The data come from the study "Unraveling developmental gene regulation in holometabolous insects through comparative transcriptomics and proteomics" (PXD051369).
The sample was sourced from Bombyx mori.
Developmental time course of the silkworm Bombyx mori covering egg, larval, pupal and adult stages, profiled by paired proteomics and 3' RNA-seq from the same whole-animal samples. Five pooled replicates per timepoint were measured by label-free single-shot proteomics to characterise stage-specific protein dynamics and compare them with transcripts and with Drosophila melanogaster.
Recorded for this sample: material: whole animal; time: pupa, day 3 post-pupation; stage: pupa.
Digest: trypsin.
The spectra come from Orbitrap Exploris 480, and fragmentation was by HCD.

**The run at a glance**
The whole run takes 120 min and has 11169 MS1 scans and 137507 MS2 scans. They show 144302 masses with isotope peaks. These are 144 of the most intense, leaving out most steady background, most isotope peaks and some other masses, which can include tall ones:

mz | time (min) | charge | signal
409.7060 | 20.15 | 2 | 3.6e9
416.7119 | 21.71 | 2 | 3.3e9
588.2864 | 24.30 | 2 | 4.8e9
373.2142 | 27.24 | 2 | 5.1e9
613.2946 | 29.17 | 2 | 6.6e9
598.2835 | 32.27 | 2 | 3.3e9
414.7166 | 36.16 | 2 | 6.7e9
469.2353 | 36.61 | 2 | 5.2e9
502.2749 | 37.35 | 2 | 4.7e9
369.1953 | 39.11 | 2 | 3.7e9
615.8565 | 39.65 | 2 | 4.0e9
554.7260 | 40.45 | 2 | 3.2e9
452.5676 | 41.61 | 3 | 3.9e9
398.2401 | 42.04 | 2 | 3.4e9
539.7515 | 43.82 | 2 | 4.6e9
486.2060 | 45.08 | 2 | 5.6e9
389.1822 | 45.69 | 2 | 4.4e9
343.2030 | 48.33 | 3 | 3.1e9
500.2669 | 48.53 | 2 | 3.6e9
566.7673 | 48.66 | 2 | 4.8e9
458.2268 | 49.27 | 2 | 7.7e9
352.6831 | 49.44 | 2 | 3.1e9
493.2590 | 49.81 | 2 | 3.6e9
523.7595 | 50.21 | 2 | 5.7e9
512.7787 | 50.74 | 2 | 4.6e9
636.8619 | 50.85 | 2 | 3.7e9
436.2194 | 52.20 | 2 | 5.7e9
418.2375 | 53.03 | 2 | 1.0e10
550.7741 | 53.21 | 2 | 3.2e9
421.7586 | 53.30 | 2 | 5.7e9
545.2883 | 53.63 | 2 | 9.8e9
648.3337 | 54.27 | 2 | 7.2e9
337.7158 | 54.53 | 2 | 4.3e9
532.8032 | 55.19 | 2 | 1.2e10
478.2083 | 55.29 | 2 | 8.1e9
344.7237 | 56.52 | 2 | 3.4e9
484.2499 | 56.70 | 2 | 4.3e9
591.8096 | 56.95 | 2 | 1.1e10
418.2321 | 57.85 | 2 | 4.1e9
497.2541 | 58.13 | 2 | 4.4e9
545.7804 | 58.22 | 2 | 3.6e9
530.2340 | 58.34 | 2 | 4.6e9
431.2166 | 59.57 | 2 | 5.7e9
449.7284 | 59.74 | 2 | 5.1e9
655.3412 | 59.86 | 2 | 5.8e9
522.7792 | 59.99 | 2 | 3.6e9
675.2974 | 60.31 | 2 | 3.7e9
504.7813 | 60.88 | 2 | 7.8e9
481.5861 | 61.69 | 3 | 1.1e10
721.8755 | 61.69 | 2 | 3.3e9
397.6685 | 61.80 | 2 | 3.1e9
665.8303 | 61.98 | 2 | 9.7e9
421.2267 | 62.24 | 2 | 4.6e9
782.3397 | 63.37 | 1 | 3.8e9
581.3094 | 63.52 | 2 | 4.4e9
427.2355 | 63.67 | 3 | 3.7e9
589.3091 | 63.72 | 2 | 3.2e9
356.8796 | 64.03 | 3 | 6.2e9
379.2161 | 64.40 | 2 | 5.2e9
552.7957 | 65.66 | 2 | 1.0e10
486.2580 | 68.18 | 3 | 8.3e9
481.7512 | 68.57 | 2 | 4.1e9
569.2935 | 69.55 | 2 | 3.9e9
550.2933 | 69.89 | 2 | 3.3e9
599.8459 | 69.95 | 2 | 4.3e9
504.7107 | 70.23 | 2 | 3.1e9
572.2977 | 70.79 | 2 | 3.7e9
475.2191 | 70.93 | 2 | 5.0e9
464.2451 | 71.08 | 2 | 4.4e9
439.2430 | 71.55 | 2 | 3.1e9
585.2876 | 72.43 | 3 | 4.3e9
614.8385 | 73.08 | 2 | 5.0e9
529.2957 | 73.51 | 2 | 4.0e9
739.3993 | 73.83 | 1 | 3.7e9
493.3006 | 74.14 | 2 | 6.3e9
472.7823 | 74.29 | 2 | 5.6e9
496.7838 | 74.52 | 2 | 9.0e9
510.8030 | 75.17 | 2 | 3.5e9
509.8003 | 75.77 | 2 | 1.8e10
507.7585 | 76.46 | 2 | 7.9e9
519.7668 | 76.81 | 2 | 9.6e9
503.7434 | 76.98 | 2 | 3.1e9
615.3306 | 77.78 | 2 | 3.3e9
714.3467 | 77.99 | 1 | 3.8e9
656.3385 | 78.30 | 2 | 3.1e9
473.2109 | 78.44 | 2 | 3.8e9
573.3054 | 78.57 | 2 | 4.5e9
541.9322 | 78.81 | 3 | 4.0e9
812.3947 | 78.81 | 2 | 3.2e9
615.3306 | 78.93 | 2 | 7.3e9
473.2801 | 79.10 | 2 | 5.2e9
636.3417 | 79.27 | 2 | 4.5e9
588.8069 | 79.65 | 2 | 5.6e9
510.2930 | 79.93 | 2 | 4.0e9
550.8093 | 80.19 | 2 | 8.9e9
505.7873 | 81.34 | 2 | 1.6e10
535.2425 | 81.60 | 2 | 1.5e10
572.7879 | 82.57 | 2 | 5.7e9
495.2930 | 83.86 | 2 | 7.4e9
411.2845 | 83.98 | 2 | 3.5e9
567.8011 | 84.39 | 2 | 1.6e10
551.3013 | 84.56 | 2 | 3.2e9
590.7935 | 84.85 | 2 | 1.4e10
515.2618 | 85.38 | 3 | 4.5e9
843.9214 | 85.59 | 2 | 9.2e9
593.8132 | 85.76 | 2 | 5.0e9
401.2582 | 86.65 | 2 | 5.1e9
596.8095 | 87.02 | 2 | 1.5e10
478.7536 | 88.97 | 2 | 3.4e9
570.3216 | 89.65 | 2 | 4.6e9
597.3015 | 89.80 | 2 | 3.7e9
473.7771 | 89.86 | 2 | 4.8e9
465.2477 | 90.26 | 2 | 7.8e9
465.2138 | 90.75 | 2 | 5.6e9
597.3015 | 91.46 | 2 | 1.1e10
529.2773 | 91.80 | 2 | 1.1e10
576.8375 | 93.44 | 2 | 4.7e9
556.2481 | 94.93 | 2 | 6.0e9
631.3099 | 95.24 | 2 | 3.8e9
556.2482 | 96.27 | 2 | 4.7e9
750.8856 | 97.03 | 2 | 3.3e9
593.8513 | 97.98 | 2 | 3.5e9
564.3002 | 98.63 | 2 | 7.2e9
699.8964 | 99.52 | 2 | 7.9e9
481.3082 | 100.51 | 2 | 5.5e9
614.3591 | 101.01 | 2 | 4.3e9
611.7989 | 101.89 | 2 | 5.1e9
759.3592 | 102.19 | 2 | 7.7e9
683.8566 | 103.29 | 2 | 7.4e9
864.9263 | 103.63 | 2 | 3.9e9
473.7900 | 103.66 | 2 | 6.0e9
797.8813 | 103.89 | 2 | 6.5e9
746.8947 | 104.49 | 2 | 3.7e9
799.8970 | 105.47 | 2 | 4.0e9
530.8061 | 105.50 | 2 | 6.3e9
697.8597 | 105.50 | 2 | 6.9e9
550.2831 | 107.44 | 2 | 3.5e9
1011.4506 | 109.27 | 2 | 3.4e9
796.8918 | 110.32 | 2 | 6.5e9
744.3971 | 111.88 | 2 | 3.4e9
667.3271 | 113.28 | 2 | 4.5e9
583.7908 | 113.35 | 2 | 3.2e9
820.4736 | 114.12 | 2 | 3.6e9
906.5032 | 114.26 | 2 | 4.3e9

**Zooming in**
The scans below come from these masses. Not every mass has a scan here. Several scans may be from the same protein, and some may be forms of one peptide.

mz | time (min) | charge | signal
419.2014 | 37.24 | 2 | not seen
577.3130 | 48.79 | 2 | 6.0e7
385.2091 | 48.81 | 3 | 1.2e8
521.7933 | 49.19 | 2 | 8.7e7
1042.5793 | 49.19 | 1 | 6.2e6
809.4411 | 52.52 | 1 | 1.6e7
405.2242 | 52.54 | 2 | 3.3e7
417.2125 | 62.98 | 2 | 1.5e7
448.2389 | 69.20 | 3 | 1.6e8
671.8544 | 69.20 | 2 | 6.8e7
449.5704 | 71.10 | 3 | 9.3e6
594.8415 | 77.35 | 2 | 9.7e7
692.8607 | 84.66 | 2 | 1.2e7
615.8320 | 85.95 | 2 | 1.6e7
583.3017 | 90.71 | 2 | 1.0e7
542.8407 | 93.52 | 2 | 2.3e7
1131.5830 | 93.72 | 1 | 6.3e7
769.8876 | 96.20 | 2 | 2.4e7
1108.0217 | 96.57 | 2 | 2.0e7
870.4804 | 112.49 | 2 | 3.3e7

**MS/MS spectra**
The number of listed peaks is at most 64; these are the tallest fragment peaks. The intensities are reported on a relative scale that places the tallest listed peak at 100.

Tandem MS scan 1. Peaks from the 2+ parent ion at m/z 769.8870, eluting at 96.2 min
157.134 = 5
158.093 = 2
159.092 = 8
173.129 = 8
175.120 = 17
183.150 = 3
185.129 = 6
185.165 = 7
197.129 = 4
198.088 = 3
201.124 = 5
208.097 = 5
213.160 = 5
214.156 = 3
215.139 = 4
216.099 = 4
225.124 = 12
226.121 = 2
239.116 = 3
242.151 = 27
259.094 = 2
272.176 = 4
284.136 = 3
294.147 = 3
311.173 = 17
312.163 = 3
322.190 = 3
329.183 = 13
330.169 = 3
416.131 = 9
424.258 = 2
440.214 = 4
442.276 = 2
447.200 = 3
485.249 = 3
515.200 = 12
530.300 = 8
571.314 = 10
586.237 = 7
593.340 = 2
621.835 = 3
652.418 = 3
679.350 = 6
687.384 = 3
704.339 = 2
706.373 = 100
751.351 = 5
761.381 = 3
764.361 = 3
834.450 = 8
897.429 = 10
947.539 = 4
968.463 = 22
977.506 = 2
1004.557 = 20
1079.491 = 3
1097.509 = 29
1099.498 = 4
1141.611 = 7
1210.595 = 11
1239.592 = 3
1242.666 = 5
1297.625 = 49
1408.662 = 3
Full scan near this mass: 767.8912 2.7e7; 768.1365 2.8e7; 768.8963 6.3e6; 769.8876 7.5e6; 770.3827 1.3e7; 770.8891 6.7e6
Labelled peaks: {"158.093": "y1-NH3", "159.092": "W immonium", "173.129": "internal SI-CO", "175.120": "y1", "198.088": "internal QS-H2O", "201.124": "internal SI", "214.156": "a2", "216.099": "internal QS", "225.124": "b2-NH3", "242.151": "b2", "311.173": "b3-H2O", "322.190": "y2", "329.183": "b3", "330.169": "internal SIE", "424.258": "b4-H2O", "440.214": "y6-H2O++", "485.249": "y3", "571.314": "b5", "704.339": "y11-H2O++", "761.381": "p-NH3++", "897.429": "y6", "968.463": "y7", "1079.491": "y8-H2O", "1097.509": "y8", "1210.595": "y9", "1297.625": "y10", "1408.662": "y11-NH3"}
Proposed peptide: LQSIEAEPWYFR
Reliability: 0.99
From: Tyrosine-protein kinase (SRC, H6WWN8)

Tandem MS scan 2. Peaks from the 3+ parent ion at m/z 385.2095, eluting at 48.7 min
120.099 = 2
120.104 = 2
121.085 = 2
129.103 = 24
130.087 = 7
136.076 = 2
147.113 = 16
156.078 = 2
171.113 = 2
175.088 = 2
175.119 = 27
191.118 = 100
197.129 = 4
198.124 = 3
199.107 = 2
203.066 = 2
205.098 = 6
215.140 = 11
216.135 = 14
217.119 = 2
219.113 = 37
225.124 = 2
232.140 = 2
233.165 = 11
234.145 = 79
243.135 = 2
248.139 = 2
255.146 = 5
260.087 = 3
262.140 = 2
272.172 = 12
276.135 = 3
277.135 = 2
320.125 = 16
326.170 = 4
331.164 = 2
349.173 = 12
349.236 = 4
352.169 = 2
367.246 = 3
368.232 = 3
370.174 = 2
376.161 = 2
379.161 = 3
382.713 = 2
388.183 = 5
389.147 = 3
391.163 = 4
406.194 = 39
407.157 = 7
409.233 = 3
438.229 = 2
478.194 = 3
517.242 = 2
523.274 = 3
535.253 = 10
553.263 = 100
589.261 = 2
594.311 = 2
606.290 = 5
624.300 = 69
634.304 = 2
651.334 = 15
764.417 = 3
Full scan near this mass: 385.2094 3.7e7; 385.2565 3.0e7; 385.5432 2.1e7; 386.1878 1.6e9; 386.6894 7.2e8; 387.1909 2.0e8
Labelled peaks: {"175.119": "y1", "233.165": "a2", "255.146": "y2-NH3", "262.140": "y4++", "272.172": "y2", "326.170": "y6++", "382.713": "y7++", "409.233": "y3", "438.229": "y8-H2O++", "523.274": "y4", "594.311": "y5", "634.304": "y6-NH3", "651.334": "y6", "764.417": "y7"}
Proposed peptide: FIELGANHPR
Reliability: 0.90
From: Menorin-like domain-containing protein (A0A8R1WPG5)

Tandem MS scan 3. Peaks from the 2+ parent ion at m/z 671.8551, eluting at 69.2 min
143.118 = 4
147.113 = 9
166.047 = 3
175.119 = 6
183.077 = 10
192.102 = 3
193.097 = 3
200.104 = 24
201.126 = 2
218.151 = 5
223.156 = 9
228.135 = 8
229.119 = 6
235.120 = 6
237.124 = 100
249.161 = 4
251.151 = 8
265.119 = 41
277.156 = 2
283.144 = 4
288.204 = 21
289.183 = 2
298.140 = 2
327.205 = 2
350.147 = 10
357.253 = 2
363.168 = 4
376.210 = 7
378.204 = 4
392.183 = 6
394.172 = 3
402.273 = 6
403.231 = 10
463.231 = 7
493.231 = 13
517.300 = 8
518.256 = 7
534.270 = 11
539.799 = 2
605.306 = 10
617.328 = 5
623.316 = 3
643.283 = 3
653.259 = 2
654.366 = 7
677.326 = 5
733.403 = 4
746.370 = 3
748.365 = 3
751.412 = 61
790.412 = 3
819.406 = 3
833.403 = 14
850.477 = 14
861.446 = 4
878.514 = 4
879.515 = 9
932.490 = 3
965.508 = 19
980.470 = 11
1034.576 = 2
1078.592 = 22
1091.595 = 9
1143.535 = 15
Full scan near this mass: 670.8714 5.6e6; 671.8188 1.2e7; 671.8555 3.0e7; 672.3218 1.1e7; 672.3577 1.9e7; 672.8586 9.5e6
Labelled peaks: {"147.113": "y1", "201.126": "y2-NH3", "218.151": "y2", "229.119": "internal LD", "235.120": "internal PH", "237.124": "a2", "249.161": "internal YL-CO", "265.119": "b2", "277.156": "internal YL", "350.147": "internal PHD", "376.210": "y7++", "378.204": "b3", "392.183": "internal YLD", "402.273": "y4", "463.231": "internal PHDL", "493.231": "b4", "517.300": "y5", "534.270": "internal PHDLA", "539.799": "y10++", "605.306": "internal PHDLAA", "733.403": "y7-H2O", "751.412": "y7", "850.477": "y8", "965.508": "y9", "1078.592": "y10"}
Proposed peptide: TYLDVPHDLAAK
Reliability: 0.99
From: Menorin-like domain-containing protein (A0A8R1WPG5)

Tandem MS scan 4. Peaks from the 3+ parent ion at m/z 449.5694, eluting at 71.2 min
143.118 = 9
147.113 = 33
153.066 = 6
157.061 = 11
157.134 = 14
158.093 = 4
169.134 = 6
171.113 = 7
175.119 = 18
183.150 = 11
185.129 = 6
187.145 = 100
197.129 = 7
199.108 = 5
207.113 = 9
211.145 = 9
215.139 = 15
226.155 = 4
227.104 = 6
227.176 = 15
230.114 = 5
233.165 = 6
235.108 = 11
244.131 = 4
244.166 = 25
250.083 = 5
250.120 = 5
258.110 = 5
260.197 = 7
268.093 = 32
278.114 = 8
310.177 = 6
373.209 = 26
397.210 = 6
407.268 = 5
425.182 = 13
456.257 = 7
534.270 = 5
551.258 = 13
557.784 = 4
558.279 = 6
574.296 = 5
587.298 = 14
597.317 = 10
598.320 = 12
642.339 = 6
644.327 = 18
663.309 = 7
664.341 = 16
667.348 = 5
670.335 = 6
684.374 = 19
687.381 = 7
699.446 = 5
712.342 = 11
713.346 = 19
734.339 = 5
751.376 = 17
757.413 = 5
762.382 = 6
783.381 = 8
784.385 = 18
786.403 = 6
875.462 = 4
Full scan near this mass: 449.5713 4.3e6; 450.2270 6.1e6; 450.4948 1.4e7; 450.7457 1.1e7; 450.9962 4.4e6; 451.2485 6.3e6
Labelled peaks: {"147.113": "y1", "187.145": "a2", "197.129": "b2-H2O", "199.108": "y3++", "215.139": "b2", "397.210": "y3", "534.270": "y4", "557.784": "y9-H2O++", "558.279": "y9-NH3++", "663.309": "y5", "762.382": "y6", "875.462": "y7"}
Proposed peptide: TLQELVEHYSK
Reliability: 0.99
From: Tyrosine-protein kinase (SRC, H6WWN8)

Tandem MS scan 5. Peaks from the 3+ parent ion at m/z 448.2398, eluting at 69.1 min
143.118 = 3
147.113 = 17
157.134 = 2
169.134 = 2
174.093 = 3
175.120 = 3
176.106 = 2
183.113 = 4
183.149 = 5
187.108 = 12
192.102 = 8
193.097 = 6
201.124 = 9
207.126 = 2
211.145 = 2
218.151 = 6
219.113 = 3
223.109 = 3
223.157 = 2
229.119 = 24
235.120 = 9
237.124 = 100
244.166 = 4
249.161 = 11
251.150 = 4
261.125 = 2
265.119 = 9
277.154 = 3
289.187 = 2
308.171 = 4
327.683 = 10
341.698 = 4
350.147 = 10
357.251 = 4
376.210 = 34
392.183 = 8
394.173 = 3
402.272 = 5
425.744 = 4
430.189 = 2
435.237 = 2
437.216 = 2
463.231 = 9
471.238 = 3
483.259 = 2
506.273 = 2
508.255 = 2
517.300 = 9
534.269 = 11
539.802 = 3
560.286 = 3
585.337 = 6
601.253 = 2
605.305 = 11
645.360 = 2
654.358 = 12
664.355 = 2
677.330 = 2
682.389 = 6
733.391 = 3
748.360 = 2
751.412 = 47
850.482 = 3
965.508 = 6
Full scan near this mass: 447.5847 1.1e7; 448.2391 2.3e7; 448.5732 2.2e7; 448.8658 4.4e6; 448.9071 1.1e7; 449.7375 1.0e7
Same neutral mass as scan 3, at another charge and at about the same time. Recurring here: scan 3's y2, y4, y5, y7, y7++, y8, y9 and y10++.
Labelled peaks: {"147.113": "y1", "201.124": "y2-NH3", "207.126": "internal PH-CO", "218.151": "y2", "229.119": "internal LD", "235.120": "internal PH", "237.124": "a2", "249.161": "internal YL-CO", "265.119": "b2", "277.154": "internal YL", "289.187": "y3", "327.683": "y6++", "350.147": "internal PHD", "376.210": "y7++", "392.183": "internal YLD", "402.272": "y4", "425.744": "y8++", "437.216": "internal HDLA", "463.231": "internal PHDL", "483.259": "y9++", "517.300": "y5", "534.269": "internal PHDLA", "539.802": "y10++", "605.305": "internal PHDLAA", "654.358": "y6", "751.412": "y7", "850.482": "y8", "965.508": "y9"}
Proposed peptide: TYLDVPHDLAAK
Reliability: 0.99
From: Menorin-like domain-containing protein (A0A8R1WPG5)

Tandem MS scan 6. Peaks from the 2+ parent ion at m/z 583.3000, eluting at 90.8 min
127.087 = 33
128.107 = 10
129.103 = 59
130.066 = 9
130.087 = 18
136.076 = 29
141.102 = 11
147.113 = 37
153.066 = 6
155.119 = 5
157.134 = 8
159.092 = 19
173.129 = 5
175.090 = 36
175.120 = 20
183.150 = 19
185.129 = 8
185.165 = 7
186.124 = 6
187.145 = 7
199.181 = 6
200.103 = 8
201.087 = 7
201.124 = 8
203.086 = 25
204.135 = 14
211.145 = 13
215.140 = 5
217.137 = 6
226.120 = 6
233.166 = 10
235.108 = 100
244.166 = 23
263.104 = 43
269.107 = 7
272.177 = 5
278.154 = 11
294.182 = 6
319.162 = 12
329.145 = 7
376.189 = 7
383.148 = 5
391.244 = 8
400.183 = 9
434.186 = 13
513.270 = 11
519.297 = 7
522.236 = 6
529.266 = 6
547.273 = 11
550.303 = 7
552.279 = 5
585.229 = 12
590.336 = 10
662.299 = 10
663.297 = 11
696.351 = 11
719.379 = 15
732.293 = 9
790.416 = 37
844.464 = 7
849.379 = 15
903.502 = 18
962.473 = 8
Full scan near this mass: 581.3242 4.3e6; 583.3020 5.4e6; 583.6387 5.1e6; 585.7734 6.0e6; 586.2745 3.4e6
Labelled peaks: {"129.103": "y1-H2O", "130.087": "y1-NH3", "147.113": "y1", "235.108": "a2", "263.104": "b2", "278.154": "y2", "329.145": "internal EAQ", "376.189": "b3", "391.244": "y3", "400.183": "internal AEAQ", "519.297": "y4", "590.336": "y5", "719.379": "y6", "790.416": "y7", "903.502": "y8"}
Proposed peptide: DFLAEAQIMK
Reliability: 0.99
From: Tyrosine-protein kinase (SRC, H6WWN8)

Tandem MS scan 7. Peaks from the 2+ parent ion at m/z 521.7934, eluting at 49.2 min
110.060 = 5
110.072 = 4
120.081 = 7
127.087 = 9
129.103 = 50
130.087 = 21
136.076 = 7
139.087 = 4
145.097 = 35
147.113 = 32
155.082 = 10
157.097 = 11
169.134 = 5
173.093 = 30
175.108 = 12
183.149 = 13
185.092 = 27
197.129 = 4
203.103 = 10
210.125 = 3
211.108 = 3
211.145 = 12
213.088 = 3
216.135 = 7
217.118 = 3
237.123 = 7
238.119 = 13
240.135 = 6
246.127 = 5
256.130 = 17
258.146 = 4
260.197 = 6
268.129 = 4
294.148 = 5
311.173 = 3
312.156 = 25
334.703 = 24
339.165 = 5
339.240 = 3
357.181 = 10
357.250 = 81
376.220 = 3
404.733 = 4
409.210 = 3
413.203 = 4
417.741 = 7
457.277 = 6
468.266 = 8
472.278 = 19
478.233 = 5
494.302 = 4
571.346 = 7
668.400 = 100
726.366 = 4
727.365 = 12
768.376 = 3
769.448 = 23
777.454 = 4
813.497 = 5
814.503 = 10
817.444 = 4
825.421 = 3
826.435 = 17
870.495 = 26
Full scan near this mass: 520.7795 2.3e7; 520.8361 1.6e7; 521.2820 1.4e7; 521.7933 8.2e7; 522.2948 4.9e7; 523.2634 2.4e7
Labelled peaks: {"129.103": "y1-H2O", "130.087": "y1-NH3", "145.097": "a2", "147.113": "y1", "155.082": "b2-H2O", "169.134": "internal PV-CO", "173.093": "b2", "175.108": "internal TT-CO", "183.149": "internal PI-CO", "185.092": "internal DP-CO", "197.129": "internal PV", "203.103": "internal TT", "211.145": "internal PI", "213.088": "internal DP", "256.130": "b3-H2O", "260.197": "y2", "312.156": "internal PVD", "334.703": "y6++", "339.240": "y3-H2O", "357.181": "b4-H2O", "357.250": "y3", "376.220": "y7-H2O++", "409.210": "internal PVDP", "413.203": "internal TPVD", "472.278": "y4", "571.346": "y5", "668.400": "y6", "769.448": "y7", "870.495": "y8"}
Proposed peptide: ATTTPVDPIK
Reliability: 0.99
From: Menorin-like domain-containing protein (A0A8R1WPG5)

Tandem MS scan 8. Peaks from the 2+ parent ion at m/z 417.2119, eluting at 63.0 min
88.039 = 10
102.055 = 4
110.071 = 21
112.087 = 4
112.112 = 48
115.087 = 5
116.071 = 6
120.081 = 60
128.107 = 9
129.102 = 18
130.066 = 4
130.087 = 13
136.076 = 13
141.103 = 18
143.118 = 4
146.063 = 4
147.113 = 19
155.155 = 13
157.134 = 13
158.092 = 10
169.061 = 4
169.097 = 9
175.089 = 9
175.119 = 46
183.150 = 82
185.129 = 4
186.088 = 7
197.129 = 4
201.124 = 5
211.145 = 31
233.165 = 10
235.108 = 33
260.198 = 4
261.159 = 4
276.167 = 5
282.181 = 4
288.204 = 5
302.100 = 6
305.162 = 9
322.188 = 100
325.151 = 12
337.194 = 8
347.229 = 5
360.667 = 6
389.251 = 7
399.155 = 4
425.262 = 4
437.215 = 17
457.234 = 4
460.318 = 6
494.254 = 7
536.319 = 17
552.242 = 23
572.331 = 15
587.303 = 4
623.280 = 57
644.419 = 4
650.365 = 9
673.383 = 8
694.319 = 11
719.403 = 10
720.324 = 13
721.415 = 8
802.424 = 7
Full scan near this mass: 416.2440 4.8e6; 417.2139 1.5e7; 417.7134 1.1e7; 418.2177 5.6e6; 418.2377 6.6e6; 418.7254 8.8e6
Labelled peaks: {"88.039": "D immonium", "110.071": "H immonium", "129.102": "y1-H2O", "130.087": "y1-NH3", "136.076": "Y immonium", "147.113": "y1", "157.134": "a2", "185.129": "b2", "322.188": "b3", "325.151": "y5++", "360.667": "y6++", "437.215": "b4"}
Proposed peptide: IAHDSYK
Reliability: 0.95
From: Fatty acyl-CoA reductase (A0A8R2AP30)
Likely co-fragmented peptide: DFGQEHFLTR [z=3] - y1 175.119, y2 276.167, y3 389.251, y4 536.319, y5 673.383, y6 802.424

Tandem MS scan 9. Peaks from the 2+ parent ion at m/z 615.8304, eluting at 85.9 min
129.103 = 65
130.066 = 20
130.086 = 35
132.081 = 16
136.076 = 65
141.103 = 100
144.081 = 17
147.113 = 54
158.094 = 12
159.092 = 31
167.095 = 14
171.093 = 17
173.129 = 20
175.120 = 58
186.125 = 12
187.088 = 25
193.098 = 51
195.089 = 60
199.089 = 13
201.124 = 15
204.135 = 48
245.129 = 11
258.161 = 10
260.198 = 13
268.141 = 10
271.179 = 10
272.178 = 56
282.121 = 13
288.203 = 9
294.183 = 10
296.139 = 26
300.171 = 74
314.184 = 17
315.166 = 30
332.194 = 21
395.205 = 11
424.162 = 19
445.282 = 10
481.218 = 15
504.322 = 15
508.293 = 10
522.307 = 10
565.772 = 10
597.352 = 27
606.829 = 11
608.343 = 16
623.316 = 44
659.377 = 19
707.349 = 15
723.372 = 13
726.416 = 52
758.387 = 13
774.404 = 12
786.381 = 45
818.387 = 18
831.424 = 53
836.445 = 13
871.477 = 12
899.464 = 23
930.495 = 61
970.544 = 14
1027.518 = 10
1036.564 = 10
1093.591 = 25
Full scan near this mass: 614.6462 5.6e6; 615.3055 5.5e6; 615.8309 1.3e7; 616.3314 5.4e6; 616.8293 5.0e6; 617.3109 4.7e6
Labelled peaks: {"129.103": "y1-H2O", "130.086": "y1-NH3", "136.076": "Y immonium", "147.113": "y1", "167.095": "a2", "186.125": "y2-H2O", "195.089": "b2", "204.135": "y2", "282.121": "b3", "314.184": "y3-H2O", "315.166": "y3-NH3", "332.194": "y3", "395.205": "b4", "445.282": "y4", "508.293": "b5", "606.829": "p-H2O++", "608.343": "y5", "623.316": "b6", "723.372": "y6", "758.387": "a7", "786.381": "b7", "836.445": "y7", "899.464": "b8", "1027.518": "b9", "1036.564": "y9", "1093.591": "y10"}
Proposed peptide: HGSLLDYLQGK
Reliability: 0.99
From: Tyrosine-protein kinase (SRC, H6WWN8)

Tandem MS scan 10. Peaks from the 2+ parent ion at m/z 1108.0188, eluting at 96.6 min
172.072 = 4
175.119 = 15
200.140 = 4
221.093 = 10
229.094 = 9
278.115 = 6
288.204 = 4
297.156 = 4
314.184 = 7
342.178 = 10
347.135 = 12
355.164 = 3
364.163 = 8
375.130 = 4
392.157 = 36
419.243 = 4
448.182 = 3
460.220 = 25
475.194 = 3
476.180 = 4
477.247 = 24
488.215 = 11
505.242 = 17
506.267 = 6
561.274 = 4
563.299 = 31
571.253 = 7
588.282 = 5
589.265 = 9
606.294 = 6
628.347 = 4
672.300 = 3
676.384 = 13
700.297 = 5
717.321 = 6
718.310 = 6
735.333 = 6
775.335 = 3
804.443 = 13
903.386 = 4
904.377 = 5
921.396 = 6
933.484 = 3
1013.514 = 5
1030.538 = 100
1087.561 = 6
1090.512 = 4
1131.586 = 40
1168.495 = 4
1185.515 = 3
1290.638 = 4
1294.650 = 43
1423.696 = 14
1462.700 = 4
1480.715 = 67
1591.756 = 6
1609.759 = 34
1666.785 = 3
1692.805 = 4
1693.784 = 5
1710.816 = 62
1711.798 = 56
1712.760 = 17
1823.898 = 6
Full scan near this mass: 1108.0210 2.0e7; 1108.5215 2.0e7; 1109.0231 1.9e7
Labelled peaks: {"172.072": "internal GN", "175.119": "y1", "221.093": "b2", "229.094": "internal GGN", "278.115": "b3", "288.204": "y2", "342.178": "internal GGNI", "355.164": "internal PEQ", "364.163": "a4", "375.130": "b4-NH3", "392.157": "b4", "419.243": "y3", "477.247": "a5", "488.215": "b5-NH3", "505.242": "b5", "563.299": "y5", "588.282": "b6-H2O", "589.265": "b6-NH3", "606.294": "b6", "676.384": "y6", "717.321": "b7-H2O", "718.310": "b7-NH3", "735.333": "b7", "775.335": "b8-NH3", "804.443": "y7", "903.386": "b9-H2O", "904.377": "b9-NH3", "921.396": "b9", "933.484": "y8", "1013.514": "y9-NH3", "1030.538": "y9", "1131.586": "y10", "1185.515": "b11", "1294.650": "y11", "1423.696": "y12", "1462.700": "y13-H2O", "1480.715": "y13", "1591.756": "y14-H2O", "1609.759": "y14", "1692.805": "y15-H2O", "1693.784": "y15-NH3", "1710.816": "y15", "1823.898": "y16"}
Proposed peptide: YGGNITEGEYTPEQIGSMLR
Reliability: 0.99
From: Menorin-like domain-containing protein (A0A8R1WPG5)

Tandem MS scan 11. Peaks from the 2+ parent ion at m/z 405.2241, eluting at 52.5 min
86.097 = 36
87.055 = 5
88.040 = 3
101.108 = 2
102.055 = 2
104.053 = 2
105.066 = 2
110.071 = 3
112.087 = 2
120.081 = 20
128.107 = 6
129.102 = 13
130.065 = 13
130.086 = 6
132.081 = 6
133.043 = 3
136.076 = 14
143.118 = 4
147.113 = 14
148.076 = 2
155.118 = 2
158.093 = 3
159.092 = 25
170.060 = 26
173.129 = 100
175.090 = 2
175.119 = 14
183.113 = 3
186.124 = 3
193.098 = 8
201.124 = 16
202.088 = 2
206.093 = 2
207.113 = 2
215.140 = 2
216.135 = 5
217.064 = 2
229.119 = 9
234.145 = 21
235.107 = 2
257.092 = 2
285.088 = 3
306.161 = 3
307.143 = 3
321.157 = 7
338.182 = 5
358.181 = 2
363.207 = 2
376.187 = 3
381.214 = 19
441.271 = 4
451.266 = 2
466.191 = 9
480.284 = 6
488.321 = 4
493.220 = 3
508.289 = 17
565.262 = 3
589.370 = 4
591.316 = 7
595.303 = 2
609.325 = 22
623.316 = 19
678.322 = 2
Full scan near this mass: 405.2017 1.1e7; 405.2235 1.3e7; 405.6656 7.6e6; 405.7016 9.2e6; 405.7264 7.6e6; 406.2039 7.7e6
Labelled peaks: {"86.097": "L/I immonium", "101.108": "K immonium", "102.055": "E immonium", "120.081": "F immonium", "129.102": "y1-H2O", "130.086": "y1-NH3", "147.113": "y1", "173.129": "a2", "183.113": "b2-H2O", "201.124": "b2", "207.113": "internal FS-CO", "216.135": "y2-H2O", "229.119": "internal EV", "234.145": "y2", "235.107": "internal FS", "363.207": "y3-H2O", "376.187": "internal EVF", "381.214": "y3", "480.284": "y4", "591.316": "y5-H2O", "609.325": "y5"}
Proposed peptide: SIEVFSK
Reliability: 0.99
From: Menorin-like domain-containing protein (A0A8R1WPG5)

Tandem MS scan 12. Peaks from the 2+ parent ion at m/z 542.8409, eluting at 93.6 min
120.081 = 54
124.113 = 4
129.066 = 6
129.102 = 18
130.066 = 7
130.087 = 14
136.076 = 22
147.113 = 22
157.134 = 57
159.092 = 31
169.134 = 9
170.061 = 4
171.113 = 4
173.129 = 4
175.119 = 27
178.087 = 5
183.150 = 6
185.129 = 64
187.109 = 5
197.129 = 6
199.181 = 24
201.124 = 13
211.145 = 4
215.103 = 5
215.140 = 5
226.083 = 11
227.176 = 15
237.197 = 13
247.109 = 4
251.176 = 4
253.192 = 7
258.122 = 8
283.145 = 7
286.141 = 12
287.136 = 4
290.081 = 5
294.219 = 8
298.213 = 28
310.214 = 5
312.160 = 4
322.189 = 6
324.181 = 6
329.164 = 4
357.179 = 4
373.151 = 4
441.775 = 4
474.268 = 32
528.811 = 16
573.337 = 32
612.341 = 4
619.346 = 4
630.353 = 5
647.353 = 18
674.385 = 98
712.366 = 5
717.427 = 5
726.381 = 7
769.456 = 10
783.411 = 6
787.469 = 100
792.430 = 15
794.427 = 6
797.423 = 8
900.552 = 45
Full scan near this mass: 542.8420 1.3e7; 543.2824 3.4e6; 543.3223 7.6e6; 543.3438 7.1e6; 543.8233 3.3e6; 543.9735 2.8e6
Labelled peaks: {"157.134": "a2", "171.113": "internal GL", "173.129": "internal TV-CO", "175.119": "y1", "185.129": "b2", "197.129": "internal LT-H2O", "199.181": "internal LI-CO", "201.124": "internal TV", "215.140": "internal LT", "227.176": "internal LI", "287.136": "y2-NH3", "298.213": "b3", "441.775": "y8-H2O++", "474.268": "y4", "573.337": "y5", "674.385": "y6", "769.456": "y7-H2O", "787.469": "y7", "900.552": "y8"}
Proposed peptide: ALILTVGLER
Reliability: 0.99
From: Menorin-like domain-containing protein (A0A8R1WPG5)

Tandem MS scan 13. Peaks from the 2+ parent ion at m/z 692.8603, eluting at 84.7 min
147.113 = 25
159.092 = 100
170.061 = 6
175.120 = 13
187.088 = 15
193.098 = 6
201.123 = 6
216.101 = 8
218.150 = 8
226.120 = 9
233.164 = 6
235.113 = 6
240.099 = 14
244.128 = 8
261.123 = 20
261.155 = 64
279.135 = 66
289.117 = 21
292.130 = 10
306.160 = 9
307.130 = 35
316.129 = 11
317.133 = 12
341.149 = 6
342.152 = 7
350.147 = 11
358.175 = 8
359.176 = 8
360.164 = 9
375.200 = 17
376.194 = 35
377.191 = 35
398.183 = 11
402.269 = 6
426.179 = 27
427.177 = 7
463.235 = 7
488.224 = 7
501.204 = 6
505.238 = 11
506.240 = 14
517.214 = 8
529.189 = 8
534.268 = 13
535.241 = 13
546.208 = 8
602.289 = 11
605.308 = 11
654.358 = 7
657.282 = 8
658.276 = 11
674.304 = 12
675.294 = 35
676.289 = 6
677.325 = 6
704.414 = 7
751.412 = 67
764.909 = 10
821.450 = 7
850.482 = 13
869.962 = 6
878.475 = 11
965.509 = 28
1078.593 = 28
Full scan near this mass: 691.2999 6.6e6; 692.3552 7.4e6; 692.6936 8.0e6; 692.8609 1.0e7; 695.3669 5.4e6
Compared with scan 5, the neutral mass is about 42.01 Da heavier. Shared peaks include scan 5's y1, y2, y4, y6, y7, y8 and y9. Shifted by that mass: that scan's b2 to 307.130.
Labelled peaks: {"147.113": "y1", "201.123": "y2-NH3", "218.150": "y2", "279.135": "a2", "289.117": "b2-H2O", "307.130": "b2", "350.147": "internal PHD", "402.269": "y4", "463.235": "internal PHDL", "534.268": "internal PHDLA", "535.241": "b4", "605.308": "internal PHDLAA", "654.358": "y6", "751.412": "y7", "850.482": "y8", "965.509": "y9", "1078.593": "y10"}
Proposed peptide: (+42.01)-TYLDVPHDLAAK
Reliability: 0.85
Could also be: other (0.15)
From: Menorin-like domain-containing protein (A0A8R1WPG5)

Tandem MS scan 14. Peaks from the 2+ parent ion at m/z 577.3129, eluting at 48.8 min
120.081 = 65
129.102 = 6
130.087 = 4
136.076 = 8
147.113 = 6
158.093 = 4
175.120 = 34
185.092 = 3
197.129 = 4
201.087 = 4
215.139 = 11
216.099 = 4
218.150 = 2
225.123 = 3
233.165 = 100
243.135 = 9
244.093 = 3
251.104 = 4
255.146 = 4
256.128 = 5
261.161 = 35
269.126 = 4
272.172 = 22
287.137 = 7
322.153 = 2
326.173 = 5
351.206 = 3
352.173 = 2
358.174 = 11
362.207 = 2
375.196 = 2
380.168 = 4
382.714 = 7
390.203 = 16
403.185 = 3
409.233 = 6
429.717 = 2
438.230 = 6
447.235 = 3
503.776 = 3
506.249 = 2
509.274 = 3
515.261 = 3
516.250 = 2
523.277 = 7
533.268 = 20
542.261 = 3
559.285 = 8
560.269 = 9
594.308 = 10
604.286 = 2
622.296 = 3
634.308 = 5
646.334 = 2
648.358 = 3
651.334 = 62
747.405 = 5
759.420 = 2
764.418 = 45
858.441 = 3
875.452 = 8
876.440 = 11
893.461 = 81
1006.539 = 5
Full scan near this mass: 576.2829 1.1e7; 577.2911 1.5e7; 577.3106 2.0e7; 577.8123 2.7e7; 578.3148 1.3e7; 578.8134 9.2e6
Same neutral mass as scan 2, at another charge and at about the same time. Shared peaks include scan 2's y2, y3, y4, y5, y6, y6++, y7 and y7++.
Labelled peaks: {"120.081": "F immonium", "158.093": "y1-NH3", "175.120": "y1", "215.139": "internal IE-CO", "225.123": "internal IE-H2O", "233.165": "a2", "243.135": "internal IE", "255.146": "y2-NH3", "261.161": "b2", "272.172": "y2", "326.173": "y6++", "362.207": "a3", "380.168": "internal GANH", "382.714": "y7++", "390.203": "b3", "409.233": "y3", "438.230": "y8-H2O++", "447.235": "y8++", "503.776": "y9++", "506.249": "y4-NH3", "523.277": "y4", "594.308": "y5", "634.308": "y6-NH3", "651.334": "y6", "764.418": "y7", "875.452": "y8-H2O", "876.440": "y8-NH3", "893.461": "y8", "1006.539": "y9"}
Proposed peptide: FIELGANHPR
Reliability: 0.99
From: Menorin-like domain-containing protein (A0A8R1WPG5)

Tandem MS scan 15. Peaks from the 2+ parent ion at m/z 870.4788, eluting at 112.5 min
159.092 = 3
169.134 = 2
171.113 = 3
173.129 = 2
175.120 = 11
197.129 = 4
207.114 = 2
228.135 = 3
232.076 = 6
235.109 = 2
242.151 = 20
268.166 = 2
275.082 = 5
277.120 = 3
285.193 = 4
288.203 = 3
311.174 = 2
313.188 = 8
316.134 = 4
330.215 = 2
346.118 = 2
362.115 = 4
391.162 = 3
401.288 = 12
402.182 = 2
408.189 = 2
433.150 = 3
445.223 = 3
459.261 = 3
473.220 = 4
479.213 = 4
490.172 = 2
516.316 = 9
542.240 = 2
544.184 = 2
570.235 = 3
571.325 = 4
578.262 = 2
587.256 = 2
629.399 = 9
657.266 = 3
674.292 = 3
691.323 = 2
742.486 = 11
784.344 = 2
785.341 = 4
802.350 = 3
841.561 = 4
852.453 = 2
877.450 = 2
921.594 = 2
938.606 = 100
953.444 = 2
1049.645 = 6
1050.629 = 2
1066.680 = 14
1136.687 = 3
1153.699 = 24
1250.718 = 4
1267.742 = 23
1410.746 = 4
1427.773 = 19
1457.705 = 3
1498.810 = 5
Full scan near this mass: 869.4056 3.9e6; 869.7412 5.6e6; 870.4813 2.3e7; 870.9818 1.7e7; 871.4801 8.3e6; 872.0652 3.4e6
Labelled peaks: {"169.134": "internal PV-CO", "171.113": "internal GL", "175.120": "y1", "197.129": "internal PV", "232.076": "internal AC(+57.02)", "242.151": "b3", "275.082": "internal C(+57.02)N", "285.193": "a4", "288.203": "y2", "313.188": "b4", "346.118": "internal AC(+57.02)N", "362.115": "internal C(+57.02)NS", "401.288": "y3", "402.182": "internal GLAC(+57.02)", "433.150": "internal AC(+57.02)NS", "445.223": "a5", "473.220": "b5", "490.172": "internal C(+57.02)NSQ", "516.316": "y4", "570.235": "b6-NH3", "629.399": "y5", "657.266": "b7-NH3", "674.292": "b7", "742.486": "y6", "784.344": "b8-H2O", "802.350": "b8", "841.561": "y7", "938.606": "y8", "1049.645": "y9-NH3", "1153.699": "y10", "1250.718": "y11-NH3", "1267.742": "y11", "1410.746": "y12-NH3", "1427.773": "y12", "1498.810": "y13"}
Proposed peptide: AGLAC(+57.02)NSQPVLLDLLR
Reliability: 0.99
From: Menorin-like domain-containing protein (A0A8R1WPG5)

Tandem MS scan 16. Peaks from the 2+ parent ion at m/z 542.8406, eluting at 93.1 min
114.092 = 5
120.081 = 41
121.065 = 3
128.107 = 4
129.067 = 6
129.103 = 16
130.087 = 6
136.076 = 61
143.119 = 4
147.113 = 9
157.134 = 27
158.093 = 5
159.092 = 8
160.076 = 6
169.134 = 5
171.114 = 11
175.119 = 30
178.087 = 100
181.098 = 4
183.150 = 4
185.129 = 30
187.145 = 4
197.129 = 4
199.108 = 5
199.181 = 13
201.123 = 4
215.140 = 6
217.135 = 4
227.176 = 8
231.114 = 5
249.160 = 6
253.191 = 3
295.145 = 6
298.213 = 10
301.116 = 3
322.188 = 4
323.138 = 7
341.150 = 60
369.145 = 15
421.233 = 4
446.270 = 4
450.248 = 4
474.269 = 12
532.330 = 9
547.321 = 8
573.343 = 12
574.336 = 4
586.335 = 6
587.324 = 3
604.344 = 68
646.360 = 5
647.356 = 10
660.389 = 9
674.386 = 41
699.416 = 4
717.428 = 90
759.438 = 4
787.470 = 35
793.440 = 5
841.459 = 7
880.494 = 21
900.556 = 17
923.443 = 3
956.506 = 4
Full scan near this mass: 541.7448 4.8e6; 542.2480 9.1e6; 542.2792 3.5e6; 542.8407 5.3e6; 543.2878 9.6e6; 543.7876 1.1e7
The same precursor as scan 12. Recurring here: scan 12's b2, b3, y1, y4, y5, y6, y7 and y8.
Labelled peaks: {"157.134": "a2", "158.093": "y1-NH3", "175.119": "y1", "185.129": "b2", "298.213": "b3", "474.269": "y4", "573.343": "y5", "674.386": "y6", "787.470": "y7", "900.556": "y8"}
Proposed peptide: ALILTVGLER
Reliability: 0.99
From: Menorin-like domain-containing protein (A0A8R1WPG5)

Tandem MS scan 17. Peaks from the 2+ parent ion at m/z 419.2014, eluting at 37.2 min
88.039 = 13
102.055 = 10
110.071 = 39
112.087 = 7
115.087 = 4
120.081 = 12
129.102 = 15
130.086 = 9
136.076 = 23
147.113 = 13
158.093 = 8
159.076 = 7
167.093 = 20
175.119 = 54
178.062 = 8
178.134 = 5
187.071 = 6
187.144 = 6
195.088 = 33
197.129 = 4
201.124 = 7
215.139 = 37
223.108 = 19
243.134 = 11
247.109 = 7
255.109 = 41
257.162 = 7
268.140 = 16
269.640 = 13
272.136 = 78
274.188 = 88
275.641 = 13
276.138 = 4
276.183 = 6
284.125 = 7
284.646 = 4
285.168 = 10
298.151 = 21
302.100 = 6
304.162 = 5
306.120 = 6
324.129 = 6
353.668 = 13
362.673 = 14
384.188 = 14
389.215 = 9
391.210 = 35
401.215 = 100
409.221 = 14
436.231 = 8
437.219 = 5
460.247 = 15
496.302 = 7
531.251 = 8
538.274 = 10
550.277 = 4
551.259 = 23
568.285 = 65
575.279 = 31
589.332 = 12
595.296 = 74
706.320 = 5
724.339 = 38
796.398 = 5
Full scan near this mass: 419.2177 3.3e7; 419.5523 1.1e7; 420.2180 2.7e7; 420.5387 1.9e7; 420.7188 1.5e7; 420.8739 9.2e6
Labelled peaks: no assignments
Proposed peptide: no peptide assigned

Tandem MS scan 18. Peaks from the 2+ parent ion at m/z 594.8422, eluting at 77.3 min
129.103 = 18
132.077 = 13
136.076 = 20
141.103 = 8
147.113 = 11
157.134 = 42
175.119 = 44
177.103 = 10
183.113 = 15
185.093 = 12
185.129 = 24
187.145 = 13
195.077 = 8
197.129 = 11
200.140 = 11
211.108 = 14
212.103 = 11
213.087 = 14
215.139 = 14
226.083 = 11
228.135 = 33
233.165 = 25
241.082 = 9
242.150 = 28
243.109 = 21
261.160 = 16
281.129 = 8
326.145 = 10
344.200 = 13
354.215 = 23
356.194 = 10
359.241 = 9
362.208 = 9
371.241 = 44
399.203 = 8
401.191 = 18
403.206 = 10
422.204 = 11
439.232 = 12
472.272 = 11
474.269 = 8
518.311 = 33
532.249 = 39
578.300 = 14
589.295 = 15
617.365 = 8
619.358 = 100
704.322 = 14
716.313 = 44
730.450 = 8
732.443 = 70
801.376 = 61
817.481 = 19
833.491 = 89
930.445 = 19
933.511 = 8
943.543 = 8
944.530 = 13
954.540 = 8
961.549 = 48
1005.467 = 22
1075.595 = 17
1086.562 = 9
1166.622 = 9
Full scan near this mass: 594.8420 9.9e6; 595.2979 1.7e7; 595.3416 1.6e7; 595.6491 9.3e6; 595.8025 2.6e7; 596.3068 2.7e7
Labelled peaks: {"175.119": "y1", "187.145": "internal TI-CO", "197.129": "internal PV", "200.140": "a2", "211.108": "b2-NH3", "215.139": "internal TI", "228.135": "b2", "243.109": "internal NQ", "344.200": "internal FPV", "354.215": "y3-NH3", "356.194": "b3", "362.208": "internal ITF", "371.241": "y3", "439.232": "b4-H2O", "472.272": "y8-H2O++", "518.311": "y4", "619.358": "y5", "732.443": "y6", "833.491": "y7", "943.543": "y8-H2O", "944.530": "y8-NH3", "961.549": "y8", "1075.595": "y9"}
Proposed peptide: INQTITFPVR
Reliability: 0.99
From: Menorin-like domain-containing protein (A0A8R1WPG5)
Likely co-fragmented peptide: AIGFPDDDAIR [z=2] - b2 185.129, b3 242.150, y3 359.241, y4 474.269, y5 589.295, y6 704.322, y7 801.376, y9 1005.467

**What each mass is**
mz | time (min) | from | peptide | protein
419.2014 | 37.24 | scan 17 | unknown | -
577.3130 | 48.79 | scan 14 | FIELGANHPR | Menorin-like domain-containing protein (A0A8R1WPG5)
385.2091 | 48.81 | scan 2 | FIELGANHPR | Menorin-like domain-containing protein (A0A8R1WPG5)
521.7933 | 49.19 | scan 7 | ATTTPVDPIK | Menorin-like domain-containing protein (A0A8R1WPG5)
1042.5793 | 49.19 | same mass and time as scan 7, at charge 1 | ATTTPVDPIK | Menorin-like domain-containing protein (A0A8R1WPG5)
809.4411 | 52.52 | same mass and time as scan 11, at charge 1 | SIEVFSK | Menorin-like domain-containing protein (A0A8R1WPG5)
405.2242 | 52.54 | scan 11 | SIEVFSK | Menorin-like domain-containing protein (A0A8R1WPG5)
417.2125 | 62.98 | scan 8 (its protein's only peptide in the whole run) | IAHDSYK | Fatty acyl-CoA reductase (A0A8R2AP30) (rests on one peptide)
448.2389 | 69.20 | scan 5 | TYLDVPHDLAAK | Menorin-like domain-containing protein (A0A8R1WPG5)
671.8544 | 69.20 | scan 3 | TYLDVPHDLAAK | Menorin-like domain-containing protein (A0A8R1WPG5)
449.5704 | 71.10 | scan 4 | TLQELVEHYSK | SRC
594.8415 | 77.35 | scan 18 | INQTITFPVR | Menorin-like domain-containing protein (A0A8R1WPG5)
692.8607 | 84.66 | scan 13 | (+42.01)-TYLDVPHDLAAK | Menorin-like domain-containing protein (A0A8R1WPG5)
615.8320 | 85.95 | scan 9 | HGSLLDYLQGK | SRC
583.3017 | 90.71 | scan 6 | DFLAEAQIMK | SRC
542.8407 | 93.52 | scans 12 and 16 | ALILTVGLER | Menorin-like domain-containing protein (A0A8R1WPG5)
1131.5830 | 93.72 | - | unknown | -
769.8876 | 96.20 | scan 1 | LQSIEAEPWYFR | SRC
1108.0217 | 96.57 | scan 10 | YGGNITEGEYTPEQIGSMLR | Menorin-like domain-containing protein (A0A8R1WPG5)
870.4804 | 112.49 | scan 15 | AGLAC(+57.02)NSQPVLLDLLR | Menorin-like domain-containing protein (A0A8R1WPG5)

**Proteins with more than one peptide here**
- Scans 1, 4, 6 and 9: 4 peptides of Tyrosine-protein kinase (SRC, H6WWN8). These scans cover residues 115-126, 192-202, 280-289 and 318-328 of its 507 residues.
- Scans 2, 3, 5, 7, 10, 11, 12, 13, 14, 15, 16 and 18: 8 peptides of Menorin-like domain-containing protein (A0A8R1WPG5). These scans cover residues 108-114, 144-163, 174-193, 200-225 and 251-272 of its 283 residues.